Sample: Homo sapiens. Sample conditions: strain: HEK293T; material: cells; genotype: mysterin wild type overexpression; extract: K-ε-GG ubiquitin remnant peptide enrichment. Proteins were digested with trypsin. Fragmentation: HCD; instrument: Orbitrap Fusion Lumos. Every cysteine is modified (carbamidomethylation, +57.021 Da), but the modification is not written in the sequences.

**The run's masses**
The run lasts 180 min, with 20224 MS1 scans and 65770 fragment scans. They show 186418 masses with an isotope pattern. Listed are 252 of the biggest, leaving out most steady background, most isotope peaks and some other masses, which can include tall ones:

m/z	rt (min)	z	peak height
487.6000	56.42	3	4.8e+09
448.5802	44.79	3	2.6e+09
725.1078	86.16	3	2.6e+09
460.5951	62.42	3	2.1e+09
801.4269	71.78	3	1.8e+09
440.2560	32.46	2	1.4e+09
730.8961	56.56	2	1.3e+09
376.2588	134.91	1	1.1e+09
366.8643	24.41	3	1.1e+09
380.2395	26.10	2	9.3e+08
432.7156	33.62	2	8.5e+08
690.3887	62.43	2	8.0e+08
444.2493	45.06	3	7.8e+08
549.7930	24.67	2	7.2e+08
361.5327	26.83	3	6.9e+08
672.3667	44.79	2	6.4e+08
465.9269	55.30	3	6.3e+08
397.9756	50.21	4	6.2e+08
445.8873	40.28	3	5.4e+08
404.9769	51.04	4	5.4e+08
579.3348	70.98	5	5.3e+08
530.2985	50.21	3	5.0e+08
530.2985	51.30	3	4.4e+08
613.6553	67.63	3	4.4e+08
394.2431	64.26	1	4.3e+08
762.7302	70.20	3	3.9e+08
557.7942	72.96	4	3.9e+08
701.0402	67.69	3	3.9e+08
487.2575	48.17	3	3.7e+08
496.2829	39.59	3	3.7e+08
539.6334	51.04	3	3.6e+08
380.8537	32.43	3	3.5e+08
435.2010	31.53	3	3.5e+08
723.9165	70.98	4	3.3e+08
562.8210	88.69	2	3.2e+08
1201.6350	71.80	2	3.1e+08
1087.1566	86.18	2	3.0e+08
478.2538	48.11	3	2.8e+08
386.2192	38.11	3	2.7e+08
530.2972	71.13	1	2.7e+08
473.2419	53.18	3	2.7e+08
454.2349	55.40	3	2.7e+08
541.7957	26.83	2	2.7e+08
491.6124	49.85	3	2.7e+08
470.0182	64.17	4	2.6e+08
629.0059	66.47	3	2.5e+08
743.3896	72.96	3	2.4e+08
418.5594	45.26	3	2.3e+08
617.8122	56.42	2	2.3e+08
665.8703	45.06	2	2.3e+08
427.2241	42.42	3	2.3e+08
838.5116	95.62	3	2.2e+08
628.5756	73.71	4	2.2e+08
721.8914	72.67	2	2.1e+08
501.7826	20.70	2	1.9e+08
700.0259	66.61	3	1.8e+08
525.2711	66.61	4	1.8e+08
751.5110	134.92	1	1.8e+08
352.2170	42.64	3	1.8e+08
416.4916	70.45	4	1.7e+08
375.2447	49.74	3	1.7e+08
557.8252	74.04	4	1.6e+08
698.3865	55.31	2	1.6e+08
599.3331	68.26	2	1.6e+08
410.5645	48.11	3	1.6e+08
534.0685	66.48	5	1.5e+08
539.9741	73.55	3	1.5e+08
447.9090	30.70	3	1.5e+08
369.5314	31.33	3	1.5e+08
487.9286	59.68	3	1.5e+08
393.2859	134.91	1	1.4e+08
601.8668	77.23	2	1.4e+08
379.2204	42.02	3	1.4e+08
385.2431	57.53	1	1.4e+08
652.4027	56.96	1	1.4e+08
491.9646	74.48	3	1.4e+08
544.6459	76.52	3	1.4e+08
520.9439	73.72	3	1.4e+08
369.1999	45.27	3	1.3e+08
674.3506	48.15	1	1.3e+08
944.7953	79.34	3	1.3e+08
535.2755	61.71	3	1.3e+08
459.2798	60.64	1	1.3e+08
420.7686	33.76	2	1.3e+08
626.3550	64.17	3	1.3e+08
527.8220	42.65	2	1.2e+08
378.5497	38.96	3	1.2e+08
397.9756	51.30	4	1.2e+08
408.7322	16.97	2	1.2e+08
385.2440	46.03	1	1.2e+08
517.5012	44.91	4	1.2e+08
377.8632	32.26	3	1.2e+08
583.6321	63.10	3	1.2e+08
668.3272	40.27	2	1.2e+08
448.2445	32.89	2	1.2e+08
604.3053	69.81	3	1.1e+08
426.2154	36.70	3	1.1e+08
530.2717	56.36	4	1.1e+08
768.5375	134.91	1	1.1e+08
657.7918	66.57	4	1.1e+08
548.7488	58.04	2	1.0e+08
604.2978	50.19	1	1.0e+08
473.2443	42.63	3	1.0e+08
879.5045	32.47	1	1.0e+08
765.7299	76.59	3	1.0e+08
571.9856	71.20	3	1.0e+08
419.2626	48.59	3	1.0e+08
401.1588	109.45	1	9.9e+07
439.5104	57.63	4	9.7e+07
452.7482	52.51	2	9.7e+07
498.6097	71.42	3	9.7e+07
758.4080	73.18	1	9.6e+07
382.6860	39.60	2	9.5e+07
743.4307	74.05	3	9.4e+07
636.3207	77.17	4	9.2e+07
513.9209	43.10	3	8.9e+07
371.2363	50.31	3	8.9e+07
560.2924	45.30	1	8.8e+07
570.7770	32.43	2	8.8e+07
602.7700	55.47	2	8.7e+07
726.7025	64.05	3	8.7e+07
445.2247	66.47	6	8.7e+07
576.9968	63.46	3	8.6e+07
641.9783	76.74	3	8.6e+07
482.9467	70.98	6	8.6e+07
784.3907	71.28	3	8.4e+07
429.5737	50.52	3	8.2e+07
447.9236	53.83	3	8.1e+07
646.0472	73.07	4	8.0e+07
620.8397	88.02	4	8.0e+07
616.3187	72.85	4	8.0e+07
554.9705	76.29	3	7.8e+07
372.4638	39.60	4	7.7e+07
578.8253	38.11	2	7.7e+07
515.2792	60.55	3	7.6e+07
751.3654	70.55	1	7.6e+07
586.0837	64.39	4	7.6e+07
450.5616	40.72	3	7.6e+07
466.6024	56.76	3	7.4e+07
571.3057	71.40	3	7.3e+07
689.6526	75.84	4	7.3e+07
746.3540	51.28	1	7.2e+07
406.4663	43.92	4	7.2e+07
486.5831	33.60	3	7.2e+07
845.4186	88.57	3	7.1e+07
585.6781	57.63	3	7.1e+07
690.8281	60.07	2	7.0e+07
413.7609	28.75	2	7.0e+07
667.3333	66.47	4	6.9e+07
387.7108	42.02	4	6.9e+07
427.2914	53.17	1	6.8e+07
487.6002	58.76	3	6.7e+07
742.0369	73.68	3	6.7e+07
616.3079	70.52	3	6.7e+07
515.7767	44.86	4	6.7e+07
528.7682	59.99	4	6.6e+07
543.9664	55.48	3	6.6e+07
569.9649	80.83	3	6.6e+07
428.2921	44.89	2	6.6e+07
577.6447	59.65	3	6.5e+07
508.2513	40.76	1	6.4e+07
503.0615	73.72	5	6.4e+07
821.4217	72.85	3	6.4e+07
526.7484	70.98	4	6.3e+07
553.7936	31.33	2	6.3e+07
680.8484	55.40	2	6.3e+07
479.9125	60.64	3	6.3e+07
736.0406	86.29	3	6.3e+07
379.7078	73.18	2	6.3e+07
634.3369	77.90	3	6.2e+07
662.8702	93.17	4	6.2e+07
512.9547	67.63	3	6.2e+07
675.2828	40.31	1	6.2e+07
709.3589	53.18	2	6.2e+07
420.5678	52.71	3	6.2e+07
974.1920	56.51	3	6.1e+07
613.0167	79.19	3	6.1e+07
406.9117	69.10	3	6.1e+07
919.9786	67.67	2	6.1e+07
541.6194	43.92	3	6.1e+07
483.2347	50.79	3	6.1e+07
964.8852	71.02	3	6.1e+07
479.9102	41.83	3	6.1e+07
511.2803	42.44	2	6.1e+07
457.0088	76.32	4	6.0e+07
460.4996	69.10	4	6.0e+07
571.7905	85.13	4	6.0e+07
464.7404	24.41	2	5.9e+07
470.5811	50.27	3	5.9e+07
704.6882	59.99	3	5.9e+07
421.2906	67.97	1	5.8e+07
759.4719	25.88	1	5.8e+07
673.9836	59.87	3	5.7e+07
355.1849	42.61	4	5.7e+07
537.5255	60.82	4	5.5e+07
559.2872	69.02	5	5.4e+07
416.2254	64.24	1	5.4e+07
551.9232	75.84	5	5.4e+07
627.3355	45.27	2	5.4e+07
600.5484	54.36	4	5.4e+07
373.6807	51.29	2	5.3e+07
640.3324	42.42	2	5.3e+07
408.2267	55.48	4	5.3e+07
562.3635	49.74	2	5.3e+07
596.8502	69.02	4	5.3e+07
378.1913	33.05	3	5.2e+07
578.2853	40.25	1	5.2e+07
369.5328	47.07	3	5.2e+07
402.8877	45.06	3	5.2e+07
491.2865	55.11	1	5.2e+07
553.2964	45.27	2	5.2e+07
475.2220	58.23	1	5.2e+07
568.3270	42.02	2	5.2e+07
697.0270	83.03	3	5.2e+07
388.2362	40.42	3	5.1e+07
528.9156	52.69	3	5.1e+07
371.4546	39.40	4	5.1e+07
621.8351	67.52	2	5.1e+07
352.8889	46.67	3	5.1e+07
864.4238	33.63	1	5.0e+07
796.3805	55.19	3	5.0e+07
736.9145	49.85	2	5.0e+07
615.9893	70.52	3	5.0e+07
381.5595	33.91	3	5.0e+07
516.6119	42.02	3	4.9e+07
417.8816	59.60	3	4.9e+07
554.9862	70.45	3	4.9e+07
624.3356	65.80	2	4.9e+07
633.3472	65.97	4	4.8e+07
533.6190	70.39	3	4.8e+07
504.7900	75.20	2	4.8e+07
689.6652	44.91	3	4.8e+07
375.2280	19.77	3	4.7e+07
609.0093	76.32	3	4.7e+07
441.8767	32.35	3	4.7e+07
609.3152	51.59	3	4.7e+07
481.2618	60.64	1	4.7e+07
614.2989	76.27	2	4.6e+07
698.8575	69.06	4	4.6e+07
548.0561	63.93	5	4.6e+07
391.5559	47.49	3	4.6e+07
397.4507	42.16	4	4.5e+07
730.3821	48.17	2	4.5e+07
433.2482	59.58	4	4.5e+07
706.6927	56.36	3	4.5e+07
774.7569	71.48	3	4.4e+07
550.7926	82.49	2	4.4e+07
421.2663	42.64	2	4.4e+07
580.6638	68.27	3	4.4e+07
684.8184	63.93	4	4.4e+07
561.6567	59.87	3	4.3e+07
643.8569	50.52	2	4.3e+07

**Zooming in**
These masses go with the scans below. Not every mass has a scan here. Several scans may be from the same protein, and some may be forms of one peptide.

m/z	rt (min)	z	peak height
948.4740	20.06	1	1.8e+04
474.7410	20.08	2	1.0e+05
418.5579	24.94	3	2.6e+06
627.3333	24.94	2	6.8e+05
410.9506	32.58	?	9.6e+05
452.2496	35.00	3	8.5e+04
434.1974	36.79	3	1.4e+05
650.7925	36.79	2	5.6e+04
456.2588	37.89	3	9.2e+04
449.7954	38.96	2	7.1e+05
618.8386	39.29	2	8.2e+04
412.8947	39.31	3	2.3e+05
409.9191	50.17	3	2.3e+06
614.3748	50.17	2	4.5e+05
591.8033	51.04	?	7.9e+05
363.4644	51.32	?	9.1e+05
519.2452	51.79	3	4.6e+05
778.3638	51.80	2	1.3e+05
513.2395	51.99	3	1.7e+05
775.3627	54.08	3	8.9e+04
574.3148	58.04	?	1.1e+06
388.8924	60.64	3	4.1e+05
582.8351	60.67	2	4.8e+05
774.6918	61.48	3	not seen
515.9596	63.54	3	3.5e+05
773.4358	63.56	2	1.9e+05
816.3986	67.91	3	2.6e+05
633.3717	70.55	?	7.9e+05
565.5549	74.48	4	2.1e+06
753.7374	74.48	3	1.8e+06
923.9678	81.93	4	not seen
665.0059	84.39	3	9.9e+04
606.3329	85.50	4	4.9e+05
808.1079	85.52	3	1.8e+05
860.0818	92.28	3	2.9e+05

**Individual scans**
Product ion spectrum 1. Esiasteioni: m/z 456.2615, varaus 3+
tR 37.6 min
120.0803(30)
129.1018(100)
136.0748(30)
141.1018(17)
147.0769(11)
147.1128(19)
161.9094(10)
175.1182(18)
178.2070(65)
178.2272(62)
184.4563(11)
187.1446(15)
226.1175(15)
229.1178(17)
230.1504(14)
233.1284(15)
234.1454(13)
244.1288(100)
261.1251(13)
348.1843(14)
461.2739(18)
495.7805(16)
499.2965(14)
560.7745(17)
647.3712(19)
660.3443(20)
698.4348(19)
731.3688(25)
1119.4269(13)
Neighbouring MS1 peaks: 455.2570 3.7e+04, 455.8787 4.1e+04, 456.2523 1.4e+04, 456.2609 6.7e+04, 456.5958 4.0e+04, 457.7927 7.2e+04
Top hit: TKFTK[+114.0429]SVINSK
How sure: near certain, 98%
Protein: Exosome complex exonuclease RRP44 (DIS3, Q9Y2L1)
Ion assignments:
m/z 147.1128: y1
m/z 234.1454: y2
m/z 348.1843: y3
m/z 461.2739: y4
m/z 647.3712: y6
m/z 495.7805: y8^2
m/z 230.1504: b2
m/z 129.1018: y1-H2O
m/z 120.0803: immonium F

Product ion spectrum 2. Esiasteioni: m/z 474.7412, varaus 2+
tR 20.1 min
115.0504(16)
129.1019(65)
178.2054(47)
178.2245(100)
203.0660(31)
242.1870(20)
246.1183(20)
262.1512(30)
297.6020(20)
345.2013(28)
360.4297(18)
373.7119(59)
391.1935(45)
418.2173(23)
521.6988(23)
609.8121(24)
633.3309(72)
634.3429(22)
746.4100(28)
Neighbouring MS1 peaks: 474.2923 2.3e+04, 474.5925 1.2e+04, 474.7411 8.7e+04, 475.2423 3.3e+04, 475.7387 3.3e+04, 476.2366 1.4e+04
Top hit: SDIK[+114.0429]ESR
How sure: near certain, 99%
Protein: Exosome complex exonuclease RRP44 (DIS3, Q9Y2L1)
Ion assignments:
m/z 262.1512: y2
m/z 391.1935: y3
m/z 633.3309: y4
m/z 746.4100: y5
m/z 373.7119: y5^2
m/z 203.0660: b2

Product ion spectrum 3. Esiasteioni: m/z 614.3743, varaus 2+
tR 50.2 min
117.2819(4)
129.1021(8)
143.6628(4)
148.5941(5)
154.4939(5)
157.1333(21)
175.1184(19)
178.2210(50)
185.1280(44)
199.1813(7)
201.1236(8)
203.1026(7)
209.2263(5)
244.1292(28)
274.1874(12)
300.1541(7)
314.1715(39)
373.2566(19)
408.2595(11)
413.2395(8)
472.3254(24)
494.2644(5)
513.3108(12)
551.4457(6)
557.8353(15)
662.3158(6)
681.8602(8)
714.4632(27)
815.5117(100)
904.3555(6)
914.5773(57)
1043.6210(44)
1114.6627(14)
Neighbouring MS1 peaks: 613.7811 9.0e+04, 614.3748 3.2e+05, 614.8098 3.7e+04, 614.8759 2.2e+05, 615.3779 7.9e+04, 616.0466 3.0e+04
Top hit: LAEVTK[+114.0429]VVVR
How sure: near certain, 99%
Protein: Ribonucleoside-diphosphate reductase large subunit (RRM1, P23921)
Ion assignments:
m/z 175.1184: y1
m/z 274.1874: y2
m/z 373.2566: y3
m/z 472.3254: y4
m/z 714.4632: y5
m/z 815.5117: y6
m/z 408.2595: y6^2
m/z 914.5773: y7
m/z 1043.6210: y8
m/z 1114.6627: y9
m/z 557.8353: y9^2
m/z 185.1280: b2
m/z 314.1715: b3
m/z 413.2395: b4
m/z 513.3108: y8-H2O^2
m/z 157.1333: a2
m/z 201.1236: internal VT
m/z 300.1541: internal AEV

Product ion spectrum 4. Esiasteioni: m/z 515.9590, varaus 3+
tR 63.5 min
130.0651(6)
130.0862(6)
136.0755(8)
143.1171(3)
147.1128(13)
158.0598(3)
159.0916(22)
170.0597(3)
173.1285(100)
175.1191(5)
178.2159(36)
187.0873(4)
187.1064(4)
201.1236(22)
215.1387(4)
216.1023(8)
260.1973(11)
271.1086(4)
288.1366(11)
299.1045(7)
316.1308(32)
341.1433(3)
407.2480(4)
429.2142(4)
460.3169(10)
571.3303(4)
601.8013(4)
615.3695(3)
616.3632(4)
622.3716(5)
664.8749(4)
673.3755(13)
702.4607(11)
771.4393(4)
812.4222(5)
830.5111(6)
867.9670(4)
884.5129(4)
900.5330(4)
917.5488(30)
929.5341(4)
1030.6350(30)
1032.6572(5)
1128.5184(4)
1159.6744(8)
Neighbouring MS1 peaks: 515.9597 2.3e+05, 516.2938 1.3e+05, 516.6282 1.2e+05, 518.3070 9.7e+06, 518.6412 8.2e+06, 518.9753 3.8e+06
Top hit: TVWEISQK[+114.0429]TVLK
How sure: near certain, 99%
Protein: Ribonucleoside-diphosphate reductase large subunit (RRM1, P23921)
Ion assignments:
m/z 147.1128: y1
m/z 260.1973: y2
m/z 460.3169: y4
m/z 702.4607: y5
m/z 830.5111: y6
m/z 917.5488: y7
m/z 1030.6350: y8
m/z 1159.6744: y9
m/z 673.3755: y10^2
m/z 201.1236: b2
m/z 130.0862: y1-NH3
m/z 407.2480: y6-NH3^2
m/z 571.3303: y9-H2O^2
m/z 664.8749: y10-NH3^2
m/z 173.1285: a2
m/z 288.1366: internal WE-CO
m/z 316.1308: internal WE
m/z 429.2142: internal WEI
m/z 159.0916: immonium W

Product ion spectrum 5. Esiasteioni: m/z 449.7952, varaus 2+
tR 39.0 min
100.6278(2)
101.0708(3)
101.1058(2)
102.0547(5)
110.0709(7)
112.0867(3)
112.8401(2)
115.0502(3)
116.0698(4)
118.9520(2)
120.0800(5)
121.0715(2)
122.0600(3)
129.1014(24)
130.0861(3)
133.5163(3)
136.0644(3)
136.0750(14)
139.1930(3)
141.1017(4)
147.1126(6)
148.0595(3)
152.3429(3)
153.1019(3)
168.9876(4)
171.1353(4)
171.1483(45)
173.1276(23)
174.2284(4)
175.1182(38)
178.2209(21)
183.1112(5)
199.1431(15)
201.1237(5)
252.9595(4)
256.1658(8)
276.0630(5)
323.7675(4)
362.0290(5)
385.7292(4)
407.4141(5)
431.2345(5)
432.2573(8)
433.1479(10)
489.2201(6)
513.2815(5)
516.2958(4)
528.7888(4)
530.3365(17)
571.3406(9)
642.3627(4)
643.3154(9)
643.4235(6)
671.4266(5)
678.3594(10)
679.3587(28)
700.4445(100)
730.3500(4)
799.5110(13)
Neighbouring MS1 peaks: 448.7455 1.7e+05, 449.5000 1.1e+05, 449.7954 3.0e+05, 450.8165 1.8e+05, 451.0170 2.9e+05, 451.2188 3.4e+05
Top hit: VVGIIK[+114.0429]R
How sure: near certain, 98%
Protein: Exosome complex exonuclease RRP44 (DIS3, Q9Y2L1)
Ion assignments:
m/z 175.1182: y1
m/z 530.3365: y3
m/z 643.4235: y4
m/z 700.4445: y5
m/z 799.5110: y6
m/z 199.1431: b2
m/z 256.1658: b3
m/z 171.1483: a2
m/z 112.0867: immonium R-NH3

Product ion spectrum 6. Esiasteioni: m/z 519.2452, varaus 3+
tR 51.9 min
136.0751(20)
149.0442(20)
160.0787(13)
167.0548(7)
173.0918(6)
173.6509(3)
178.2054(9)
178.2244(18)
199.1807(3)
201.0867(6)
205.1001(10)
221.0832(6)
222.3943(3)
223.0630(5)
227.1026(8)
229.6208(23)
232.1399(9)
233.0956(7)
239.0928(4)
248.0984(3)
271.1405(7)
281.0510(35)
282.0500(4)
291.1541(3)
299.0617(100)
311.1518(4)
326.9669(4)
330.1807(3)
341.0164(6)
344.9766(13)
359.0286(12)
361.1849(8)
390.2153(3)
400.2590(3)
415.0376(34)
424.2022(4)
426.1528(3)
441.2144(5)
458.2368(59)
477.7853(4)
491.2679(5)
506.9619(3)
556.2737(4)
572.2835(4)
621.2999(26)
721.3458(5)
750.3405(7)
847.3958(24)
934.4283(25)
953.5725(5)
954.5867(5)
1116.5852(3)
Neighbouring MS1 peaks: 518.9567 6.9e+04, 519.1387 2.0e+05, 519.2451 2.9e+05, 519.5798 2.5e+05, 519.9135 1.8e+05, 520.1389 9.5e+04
Top hit: MTFK[+114.0429]SPEYPEGR
How sure: near certain, 99%
Protein: Acetyl-CoA carboxylase 1 (ACACA, Q13085)
Ion assignments:
m/z 232.1399: y2
m/z 361.1849: y3
m/z 458.2368: y4
m/z 229.6208: y4^2
m/z 621.2999: y5
m/z 311.1518: y5^2
m/z 750.3405: y6
m/z 847.3958: y7
m/z 424.2022: y7^2
m/z 934.4283: y8
m/z 233.0956: b2
m/z 441.2144: y4-NH3
m/z 205.1001: a2
m/z 556.2737: internal K[+114.0429]SPE
m/z 136.0751: immonium Y

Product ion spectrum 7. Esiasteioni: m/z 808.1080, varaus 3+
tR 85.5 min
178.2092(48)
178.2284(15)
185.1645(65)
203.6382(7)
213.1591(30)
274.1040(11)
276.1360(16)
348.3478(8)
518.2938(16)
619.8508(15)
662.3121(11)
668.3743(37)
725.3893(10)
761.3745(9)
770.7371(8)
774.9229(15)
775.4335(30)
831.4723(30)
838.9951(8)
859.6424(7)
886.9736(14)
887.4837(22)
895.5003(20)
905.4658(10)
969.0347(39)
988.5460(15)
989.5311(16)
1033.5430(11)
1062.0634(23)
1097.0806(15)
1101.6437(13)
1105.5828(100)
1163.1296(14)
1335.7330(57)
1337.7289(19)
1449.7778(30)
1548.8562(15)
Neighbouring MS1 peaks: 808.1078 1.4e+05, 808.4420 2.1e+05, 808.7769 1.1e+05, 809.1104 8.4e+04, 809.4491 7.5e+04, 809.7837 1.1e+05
Top hit: VLSGEFQIVNPHLLK[+114.0429]DLTER
How sure: near certain, 99%
Protein: Ribonucleoside-diphosphate reductase large subunit (RRM1, P23921)
Ion assignments:
m/z 518.2938: y4
m/z 988.5460: y7
m/z 1101.6437: y8
m/z 619.8508: y9^2
m/z 1335.7330: y10
m/z 668.3743: y10^2
m/z 1449.7778: y11
m/z 725.3893: y11^2
m/z 1548.8562: y12
m/z 774.9229: y12^2
m/z 831.4723: y13^2
m/z 969.0347: y15^2
m/z 1033.5430: y16^2
m/z 1062.0634: y17^2
m/z 1105.5828: y18^2
m/z 213.1591: b2
m/z 761.3745: b7
m/z 895.5003: b15^2
m/z 1097.0806: y18-NH3^2
m/z 886.9736: b15-NH3^2
m/z 185.1645: a2
m/z 274.1040: internal SGE
m/z 276.1360: internal FQ

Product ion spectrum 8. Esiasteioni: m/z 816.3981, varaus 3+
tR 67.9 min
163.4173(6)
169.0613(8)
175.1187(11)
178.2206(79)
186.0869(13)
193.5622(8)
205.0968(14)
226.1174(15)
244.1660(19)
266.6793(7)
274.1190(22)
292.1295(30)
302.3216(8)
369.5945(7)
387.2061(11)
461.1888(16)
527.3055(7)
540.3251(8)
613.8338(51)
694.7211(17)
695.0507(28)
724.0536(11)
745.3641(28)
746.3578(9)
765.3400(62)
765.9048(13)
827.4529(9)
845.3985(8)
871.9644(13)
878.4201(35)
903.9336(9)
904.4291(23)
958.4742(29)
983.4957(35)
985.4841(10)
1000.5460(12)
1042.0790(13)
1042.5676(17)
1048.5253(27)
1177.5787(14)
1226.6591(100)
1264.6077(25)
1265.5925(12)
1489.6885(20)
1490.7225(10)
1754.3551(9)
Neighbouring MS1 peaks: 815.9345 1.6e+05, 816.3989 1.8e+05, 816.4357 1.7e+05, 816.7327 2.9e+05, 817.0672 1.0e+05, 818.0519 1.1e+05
Top hit: GQVK[+114.0429]NPGYPQSEGLLGECMIR
How sure: very likely, 90%
Protein: Endophilin-A2 (SH3GL1, Q99961)
Ion assignments:
m/z 175.1187: y1
m/z 765.3400: y6
m/z 878.4201: y7
m/z 1048.5253: y9
m/z 1177.5787: y10
m/z 1264.6077: y11
m/z 745.3641: y13^2
m/z 903.9336: y16^2
m/z 186.0869: b2
m/z 958.4742: b8
m/z 169.0613: b2-NH3

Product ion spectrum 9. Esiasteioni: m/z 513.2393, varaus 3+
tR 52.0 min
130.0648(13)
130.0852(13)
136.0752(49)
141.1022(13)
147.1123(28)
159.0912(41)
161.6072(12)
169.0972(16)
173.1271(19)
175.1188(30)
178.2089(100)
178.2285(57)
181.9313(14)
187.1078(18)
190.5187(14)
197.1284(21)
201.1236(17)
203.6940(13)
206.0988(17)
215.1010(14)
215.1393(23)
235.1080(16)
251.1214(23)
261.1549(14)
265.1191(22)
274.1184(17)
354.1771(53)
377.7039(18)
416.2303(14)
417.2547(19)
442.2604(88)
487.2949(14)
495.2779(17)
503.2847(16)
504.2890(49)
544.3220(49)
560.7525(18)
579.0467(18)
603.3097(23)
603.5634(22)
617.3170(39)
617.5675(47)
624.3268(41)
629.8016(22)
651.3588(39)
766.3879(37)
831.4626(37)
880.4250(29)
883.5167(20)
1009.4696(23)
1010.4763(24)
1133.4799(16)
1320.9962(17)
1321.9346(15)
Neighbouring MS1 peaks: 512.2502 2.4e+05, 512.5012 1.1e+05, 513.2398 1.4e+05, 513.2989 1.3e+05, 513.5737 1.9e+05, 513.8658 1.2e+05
Top hit: VDWQENDFSK[+114.0429]R
How sure: near certain, 99%
Protein: Acetyl-CoA carboxylase 1 (ACACA, Q13085)
Ion assignments:
m/z 175.1188: y1
m/z 417.2547: y2
m/z 504.2890: y3
m/z 651.3588: y4
m/z 766.3879: y5
m/z 880.4250: y6
m/z 1009.4696: y7
m/z 215.1010: b2
m/z 560.7525: y8-NH3^2
m/z 187.1078: a2
m/z 159.0912: immonium W
m/z 1010.4763: y7 M+1

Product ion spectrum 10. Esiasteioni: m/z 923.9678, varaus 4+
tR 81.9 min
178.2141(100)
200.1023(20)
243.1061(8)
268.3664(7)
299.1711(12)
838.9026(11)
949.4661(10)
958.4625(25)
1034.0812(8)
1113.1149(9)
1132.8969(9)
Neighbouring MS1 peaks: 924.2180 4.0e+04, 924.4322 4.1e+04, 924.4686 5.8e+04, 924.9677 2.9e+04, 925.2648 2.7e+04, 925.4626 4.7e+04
Top hit: AQVPGSSPGLLSLSLNQQPAAPECK[+114.0429]VLTAAGNSCR
How sure: toss-up, 60%
Protein: THO complex subunit 6 (THOC6, Q86W42), if the peptide is right
Ion assignments:
m/z 949.4661: y9
m/z 838.9026: y14^2
m/z 958.4625: y17^2
m/z 200.1023: b2
m/z 299.1711: b3

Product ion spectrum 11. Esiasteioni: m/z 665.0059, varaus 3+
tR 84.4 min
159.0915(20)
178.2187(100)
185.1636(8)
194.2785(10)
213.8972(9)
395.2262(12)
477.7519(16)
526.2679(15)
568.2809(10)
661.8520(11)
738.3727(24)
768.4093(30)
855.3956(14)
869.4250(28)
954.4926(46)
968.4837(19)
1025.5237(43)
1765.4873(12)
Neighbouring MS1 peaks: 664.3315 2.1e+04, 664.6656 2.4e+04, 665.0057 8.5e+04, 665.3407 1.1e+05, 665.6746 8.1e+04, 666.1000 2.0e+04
Top hit: LPGGNEIGMVAWK[+114.0429]MTFK
How sure: near certain, 99%
Protein: Acetyl-CoA carboxylase 1 (ACACA, Q13085)
Ion assignments:
m/z 395.2262: y3
m/z 526.2679: y4
m/z 768.4093: y5
m/z 954.4926: y6
m/z 477.7519: y6^2
m/z 1025.5237: y7
m/z 568.2809: b6
m/z 738.3727: b8
m/z 869.4250: b9
m/z 968.4837: b10
m/z 159.0915: immonium W

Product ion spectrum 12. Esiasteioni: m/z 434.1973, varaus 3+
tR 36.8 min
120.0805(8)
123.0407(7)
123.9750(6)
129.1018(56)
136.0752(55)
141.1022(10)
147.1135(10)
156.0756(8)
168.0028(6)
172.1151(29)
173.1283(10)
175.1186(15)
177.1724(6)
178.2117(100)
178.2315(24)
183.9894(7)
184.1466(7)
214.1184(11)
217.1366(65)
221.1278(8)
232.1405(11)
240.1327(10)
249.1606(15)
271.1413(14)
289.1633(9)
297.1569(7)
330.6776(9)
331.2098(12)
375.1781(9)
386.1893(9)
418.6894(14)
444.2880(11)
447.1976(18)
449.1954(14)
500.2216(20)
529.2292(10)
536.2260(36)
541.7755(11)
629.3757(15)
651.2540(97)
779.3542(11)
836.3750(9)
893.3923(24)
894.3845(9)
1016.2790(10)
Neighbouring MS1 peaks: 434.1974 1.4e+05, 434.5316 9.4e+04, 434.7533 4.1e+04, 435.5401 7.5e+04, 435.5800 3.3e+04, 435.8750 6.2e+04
Top hit: MLYK[+114.0429]DSCNR
How sure: near certain, 99%
Protein: Ribonucleoside-diphosphate reductase large subunit (RRM1, P23921)
Ion assignments:
m/z 175.1186: y1
m/z 289.1633: y2
m/z 449.1954: y3
m/z 536.2260: y4
m/z 651.2540: y5
m/z 893.3923: y6
m/z 447.1976: y6^2
m/z 217.1366: a2
m/z 136.0752: immonium Y

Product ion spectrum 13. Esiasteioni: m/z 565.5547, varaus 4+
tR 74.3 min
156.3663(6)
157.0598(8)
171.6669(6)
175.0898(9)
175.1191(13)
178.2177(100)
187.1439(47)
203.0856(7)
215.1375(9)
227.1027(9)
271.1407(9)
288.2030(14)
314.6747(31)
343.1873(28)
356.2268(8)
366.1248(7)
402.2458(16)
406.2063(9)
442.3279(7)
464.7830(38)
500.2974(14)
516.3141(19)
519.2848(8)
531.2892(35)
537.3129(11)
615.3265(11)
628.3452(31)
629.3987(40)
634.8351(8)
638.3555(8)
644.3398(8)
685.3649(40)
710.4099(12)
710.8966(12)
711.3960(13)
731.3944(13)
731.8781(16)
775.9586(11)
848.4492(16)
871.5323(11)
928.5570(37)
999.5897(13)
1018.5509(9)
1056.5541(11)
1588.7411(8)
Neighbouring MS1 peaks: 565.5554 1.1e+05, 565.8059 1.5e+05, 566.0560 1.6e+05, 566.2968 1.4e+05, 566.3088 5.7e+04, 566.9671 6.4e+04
Top hit: YK[+114.0429]ITDIIGKEEGIGPENLR
How sure: near certain, 99%
Protein: Acetyl-CoA carboxylase 1 (ACACA, Q13085)
Ion assignments:
m/z 175.1191: y1
m/z 288.2030: y2
m/z 402.2458: y3
m/z 531.2892: y4
m/z 628.3452: y5
m/z 314.6747: y5^2
m/z 685.3649: y6
m/z 343.1873: y6^2
m/z 406.2063: b2
m/z 519.2848: b3
m/z 848.4492: b6
m/z 1018.5509: b8
m/z 638.3555: b10^2
m/z 731.3944: b12^2

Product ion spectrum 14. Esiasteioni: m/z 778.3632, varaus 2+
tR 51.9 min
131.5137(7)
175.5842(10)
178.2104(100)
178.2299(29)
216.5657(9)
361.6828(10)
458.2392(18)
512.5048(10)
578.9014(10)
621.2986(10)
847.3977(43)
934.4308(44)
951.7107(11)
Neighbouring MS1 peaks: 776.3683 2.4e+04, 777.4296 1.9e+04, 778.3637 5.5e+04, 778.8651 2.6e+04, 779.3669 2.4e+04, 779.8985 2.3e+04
Same neutral mass as scan 6, at another charge and at about the same time. Shared peaks include scan 6's y4, y5, y7 and y8.
Top hit: MTFK[+114.0429]SPEYPEGR
How sure: very likely, 90%
Protein: Acetyl-CoA carboxylase 1 (ACACA, Q13085)
Ion assignments:
m/z 458.2392: y4
m/z 621.2986: y5
m/z 847.3977: y7
m/z 934.4308: y8

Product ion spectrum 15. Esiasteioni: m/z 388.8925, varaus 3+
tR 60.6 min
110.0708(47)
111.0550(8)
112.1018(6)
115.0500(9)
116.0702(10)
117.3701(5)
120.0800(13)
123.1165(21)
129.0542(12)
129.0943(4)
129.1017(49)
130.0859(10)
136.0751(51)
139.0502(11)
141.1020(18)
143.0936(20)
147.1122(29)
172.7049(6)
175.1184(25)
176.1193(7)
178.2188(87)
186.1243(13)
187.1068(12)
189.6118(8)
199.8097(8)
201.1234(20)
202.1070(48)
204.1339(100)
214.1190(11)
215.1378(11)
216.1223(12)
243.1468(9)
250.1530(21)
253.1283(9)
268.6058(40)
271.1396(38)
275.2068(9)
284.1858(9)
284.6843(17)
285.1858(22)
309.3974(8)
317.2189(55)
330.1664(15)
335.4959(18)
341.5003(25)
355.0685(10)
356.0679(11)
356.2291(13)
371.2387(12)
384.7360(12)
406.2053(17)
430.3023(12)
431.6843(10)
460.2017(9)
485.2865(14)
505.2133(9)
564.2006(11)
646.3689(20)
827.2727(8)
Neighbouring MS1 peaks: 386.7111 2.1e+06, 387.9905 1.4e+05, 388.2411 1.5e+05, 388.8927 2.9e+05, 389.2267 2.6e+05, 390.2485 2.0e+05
Top hit: YK[+114.0429]ITDIIGK
How sure: very likely, 95%
Protein: Acetyl-CoA carboxylase 1 (ACACA, Q13085)
Ion assignments:
m/z 147.1122: y1
m/z 204.1339: y2
m/z 317.2189: y3
m/z 430.3023: y4
m/z 646.3689: y6
m/z 406.2053: b2
m/z 129.1017: y1-H2O
m/z 130.0859: y1-NH3
m/z 186.1243: y2-H2O
m/z 187.1068: y2-NH3
m/z 330.1664: internal ITD
m/z 136.0751: immonium Y

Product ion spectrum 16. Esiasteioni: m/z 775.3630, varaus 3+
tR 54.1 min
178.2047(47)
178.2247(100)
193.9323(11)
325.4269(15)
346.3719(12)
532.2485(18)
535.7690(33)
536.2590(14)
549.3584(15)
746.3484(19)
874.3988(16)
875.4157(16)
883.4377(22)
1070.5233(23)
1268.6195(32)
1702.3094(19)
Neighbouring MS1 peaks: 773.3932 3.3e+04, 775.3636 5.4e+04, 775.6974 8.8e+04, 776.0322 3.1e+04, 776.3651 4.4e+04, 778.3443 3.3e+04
Top hit: [+42.0106]-SGEENPASK[+114.0429]PTPVQDVQGDGR
How sure: very likely, 90%
Protein: Platelet-activating factor acetylhydrolase IB subunit alpha1 (PAFAH1B3, Q15102)
Ion assignments:
m/z 532.2485: y5
m/z 746.3484: y7
m/z 874.3988: y8
m/z 1070.5233: y10
m/z 535.7690: y10^2
m/z 1268.6195: y12
m/z 883.4377: y16^2

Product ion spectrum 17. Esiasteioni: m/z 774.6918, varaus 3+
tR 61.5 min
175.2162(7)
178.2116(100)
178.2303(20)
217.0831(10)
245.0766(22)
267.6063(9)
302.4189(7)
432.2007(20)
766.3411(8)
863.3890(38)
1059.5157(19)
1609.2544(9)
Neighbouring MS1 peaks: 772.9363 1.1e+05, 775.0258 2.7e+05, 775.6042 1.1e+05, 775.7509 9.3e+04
Top hit: DEVYSK[+114.0429]YYTPVPCESATAK
How sure: toss-up, 60%
Protein: Signal transducer and activator of transcription 5B (STAT5B, P51692), if the peptide is right
Ion assignments:
m/z 766.3411: y7
m/z 863.3890: y8
m/z 432.2007: y8^2
m/z 1059.5157: y10
m/z 245.0766: b2
m/z 217.0831: a2

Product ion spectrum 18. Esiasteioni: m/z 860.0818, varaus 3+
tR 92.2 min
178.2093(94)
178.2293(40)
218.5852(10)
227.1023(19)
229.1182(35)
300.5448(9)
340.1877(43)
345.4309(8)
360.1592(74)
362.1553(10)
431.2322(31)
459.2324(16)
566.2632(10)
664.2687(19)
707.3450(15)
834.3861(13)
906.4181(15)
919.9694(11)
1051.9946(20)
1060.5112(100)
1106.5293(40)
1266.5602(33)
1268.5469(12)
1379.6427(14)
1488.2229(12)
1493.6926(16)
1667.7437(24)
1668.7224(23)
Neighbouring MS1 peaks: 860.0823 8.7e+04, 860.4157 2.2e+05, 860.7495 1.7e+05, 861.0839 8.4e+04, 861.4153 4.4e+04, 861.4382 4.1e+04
Top hit: IDMVPELLSSNLCSLK[+114.0429]CDVDR
How sure: near certain, 99%
Protein: Exosome complex exonuclease RRP44 (DIS3, Q9Y2L1)
Ion assignments:
m/z 664.2687: y5
m/z 906.4181: y6
m/z 1106.5293: y8
m/z 1266.5602: y9
m/z 1379.6427: y10
m/z 1493.6926: y11
m/z 1667.7437: y13
m/z 834.3861: y13^2
m/z 1060.5112: y17^2
m/z 229.1182: b2
m/z 360.1592: b3
m/z 459.2324: b4
m/z 1051.9946: y17-NH3^2
m/z 431.2322: a4
m/z 227.1023: internal PE
m/z 340.1877: internal PEL

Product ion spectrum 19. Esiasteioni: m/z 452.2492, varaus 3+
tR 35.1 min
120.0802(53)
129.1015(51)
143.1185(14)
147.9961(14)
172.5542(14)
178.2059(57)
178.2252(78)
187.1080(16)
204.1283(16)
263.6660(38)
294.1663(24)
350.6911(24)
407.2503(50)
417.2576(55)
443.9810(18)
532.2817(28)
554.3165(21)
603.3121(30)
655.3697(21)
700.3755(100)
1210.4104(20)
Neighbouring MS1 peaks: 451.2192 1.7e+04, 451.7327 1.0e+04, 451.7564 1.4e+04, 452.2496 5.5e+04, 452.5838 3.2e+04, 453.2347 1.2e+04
Top hit: RHLFTPADK[+114.0429]R
How sure: near certain, 99%
Protein: Exosome complex exonuclease RRP44 (DIS3, Q9Y2L1)
Ion assignments:
m/z 417.2576: y2
m/z 532.2817: y3
m/z 603.3121: y4
m/z 700.3755: y5
m/z 350.6911: y5^2
m/z 294.1663: b2
m/z 407.2503: b3
m/z 204.1283: b3^2
m/z 554.3165: b4
m/z 655.3697: b5
m/z 120.0802: immonium F

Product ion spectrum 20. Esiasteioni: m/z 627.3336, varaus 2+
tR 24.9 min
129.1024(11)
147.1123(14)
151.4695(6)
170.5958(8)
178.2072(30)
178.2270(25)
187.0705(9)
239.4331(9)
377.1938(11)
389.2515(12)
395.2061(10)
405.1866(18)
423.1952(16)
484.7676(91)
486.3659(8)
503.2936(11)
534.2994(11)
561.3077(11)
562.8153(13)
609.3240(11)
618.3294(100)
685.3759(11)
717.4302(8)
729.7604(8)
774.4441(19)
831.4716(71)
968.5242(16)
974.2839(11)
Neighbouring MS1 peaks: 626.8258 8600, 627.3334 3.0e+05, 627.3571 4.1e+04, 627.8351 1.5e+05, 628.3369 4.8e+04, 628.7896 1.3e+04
Top hit: EGVHGGTLNK[+114.0429]K
How sure: near certain, 99%
Protein: Isoform IIb of Profilin-2 (PFN2, P35080-2)
Ion assignments:
m/z 147.1123: y1
m/z 389.2515: y2
m/z 503.2936: y3
m/z 717.4302: y5
m/z 774.4441: y6
m/z 831.4716: y7
m/z 968.5242: y8
m/z 484.7676: y8^2
m/z 534.2994: y9^2
m/z 562.8153: y10^2
m/z 187.0705: b2
m/z 423.1952: b4
m/z 129.1024: y1-H2O
m/z 405.1866: b4-H2O
m/z 395.2061: a4
m/z 618.3294: prec-H2O^2

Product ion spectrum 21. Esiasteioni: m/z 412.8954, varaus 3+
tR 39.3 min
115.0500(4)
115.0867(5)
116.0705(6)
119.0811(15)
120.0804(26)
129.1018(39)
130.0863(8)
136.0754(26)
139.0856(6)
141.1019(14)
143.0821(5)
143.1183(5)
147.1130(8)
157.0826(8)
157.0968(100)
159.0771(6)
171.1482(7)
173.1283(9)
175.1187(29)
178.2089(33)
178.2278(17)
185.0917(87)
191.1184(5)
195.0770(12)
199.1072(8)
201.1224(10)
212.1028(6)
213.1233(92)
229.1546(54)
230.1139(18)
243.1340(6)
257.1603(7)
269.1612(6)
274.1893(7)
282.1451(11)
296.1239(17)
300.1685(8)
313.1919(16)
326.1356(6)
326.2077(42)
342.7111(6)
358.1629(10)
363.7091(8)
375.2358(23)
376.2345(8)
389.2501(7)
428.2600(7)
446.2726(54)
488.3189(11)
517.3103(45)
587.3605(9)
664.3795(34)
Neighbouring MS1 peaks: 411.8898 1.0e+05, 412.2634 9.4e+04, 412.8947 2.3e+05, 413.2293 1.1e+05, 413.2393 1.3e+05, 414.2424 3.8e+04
Top hit: TQTK[+114.0429]FAATVR
How sure: near certain, 99%
Protein: Signal transducer and activator of transcription 5B (STAT5B, P51692) (or a close relative)
Ion assignments:
m/z 175.1187: y1
m/z 274.1893: y2
m/z 375.2358: y3
m/z 446.2726: y4
m/z 517.3103: y5
m/z 664.3795: y6
m/z 230.1139: b2
m/z 257.1603: y2-NH3
m/z 428.2600: y4-H2O
m/z 212.1028: b2-H2O
m/z 120.0804: immonium F

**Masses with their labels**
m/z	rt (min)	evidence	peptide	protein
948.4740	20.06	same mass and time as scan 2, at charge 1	SDIK[+114.0429]ESR	DIS3
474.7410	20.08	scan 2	SDIK[+114.0429]ESR	DIS3
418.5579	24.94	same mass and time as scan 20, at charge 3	EGVHGGTLNK[+114.0429]K	PFN2
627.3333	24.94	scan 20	EGVHGGTLNK[+114.0429]K	PFN2
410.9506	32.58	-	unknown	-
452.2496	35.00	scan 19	RHLFTPADK[+114.0429]R	DIS3
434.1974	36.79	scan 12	MLYK[+114.0429]DSCNR	RRM1
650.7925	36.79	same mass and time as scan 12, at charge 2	MLYK[+114.0429]DSCNR	RRM1
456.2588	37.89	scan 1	TKFTK[+114.0429]SVINSK	DIS3
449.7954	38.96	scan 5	VVGIIK[+114.0429]R	DIS3
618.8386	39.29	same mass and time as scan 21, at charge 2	TQTK[+114.0429]FAATVR	STAT5B (or a close relative)
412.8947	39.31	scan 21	TQTK[+114.0429]FAATVR	STAT5B (or a close relative)
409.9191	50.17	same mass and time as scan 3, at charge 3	LAEVTK[+114.0429]VVVR	RRM1
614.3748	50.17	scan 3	LAEVTK[+114.0429]VVVR	RRM1
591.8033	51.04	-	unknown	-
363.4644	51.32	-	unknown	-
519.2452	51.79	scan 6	MTFK[+114.0429]SPEYPEGR	ACACA
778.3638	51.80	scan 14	MTFK[+114.0429]SPEYPEGR	ACACA
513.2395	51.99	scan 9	VDWQENDFSK[+114.0429]R	ACACA
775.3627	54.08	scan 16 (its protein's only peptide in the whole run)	[+42.0106]-SGEENPASK[+114.0429]PTPVQDVQGDGR	PAFAH1B3 (rests on one peptide)
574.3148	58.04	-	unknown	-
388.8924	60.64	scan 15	YK[+114.0429]ITDIIGK	ACACA
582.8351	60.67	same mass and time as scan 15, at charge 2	YK[+114.0429]ITDIIGK	ACACA
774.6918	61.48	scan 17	DEVYSK[+114.0429]YYTPVPCESATAK (uncertain)	STAT5B, if the peptide is right
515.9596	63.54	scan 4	TVWEISQK[+114.0429]TVLK	RRM1
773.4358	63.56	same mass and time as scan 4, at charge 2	TVWEISQK[+114.0429]TVLK	RRM1
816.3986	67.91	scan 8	GQVK[+114.0429]NPGYPQSEGLLGECMIR	SH3GL1
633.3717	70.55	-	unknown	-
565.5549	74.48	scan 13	YK[+114.0429]ITDIIGKEEGIGPENLR	ACACA
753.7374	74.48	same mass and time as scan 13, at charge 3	YK[+114.0429]ITDIIGKEEGIGPENLR	ACACA
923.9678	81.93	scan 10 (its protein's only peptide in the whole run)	AQVPGSSPGLLSLSLNQQPAAPECK[+114.0429]VLTAAGNSCR (uncertain)	THOC6, if the peptide is right (rests on one peptide)
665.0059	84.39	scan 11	LPGGNEIGMVAWK[+114.0429]MTFK	ACACA
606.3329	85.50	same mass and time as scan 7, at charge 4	VLSGEFQIVNPHLLK[+114.0429]DLTER	RRM1
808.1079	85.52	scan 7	VLSGEFQIVNPHLLK[+114.0429]DLTER	RRM1
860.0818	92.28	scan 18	IDMVPELLSSNLCSLK[+114.0429]CDVDR	DIS3

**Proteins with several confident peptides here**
- Scans 1, 2, 5, 18 and 19: 5 peptides of Exosome complex exonuclease RRP44 (DIS3, Q9Y2L1). These scans cover residues 345-351, 363-379, 537-557 and 575-585 of its 958 residues.
- Scans 3, 4, 7 and 12: 4 peptides of Ribonucleoside-diphosphate reductase large subunit (RRM1, P23921). These scans cover residues 405-413, 466-475, 629-648 and 682-693 of its 792 residues.
- Scans 6, 9, 11, 13, 14 and 15: 5 peptides of Acetyl-CoA carboxylase 1 (ACACA, Q13085). These scans cover residues 267-277, 1651-1675 and 1780-1798 of its 2346 residues.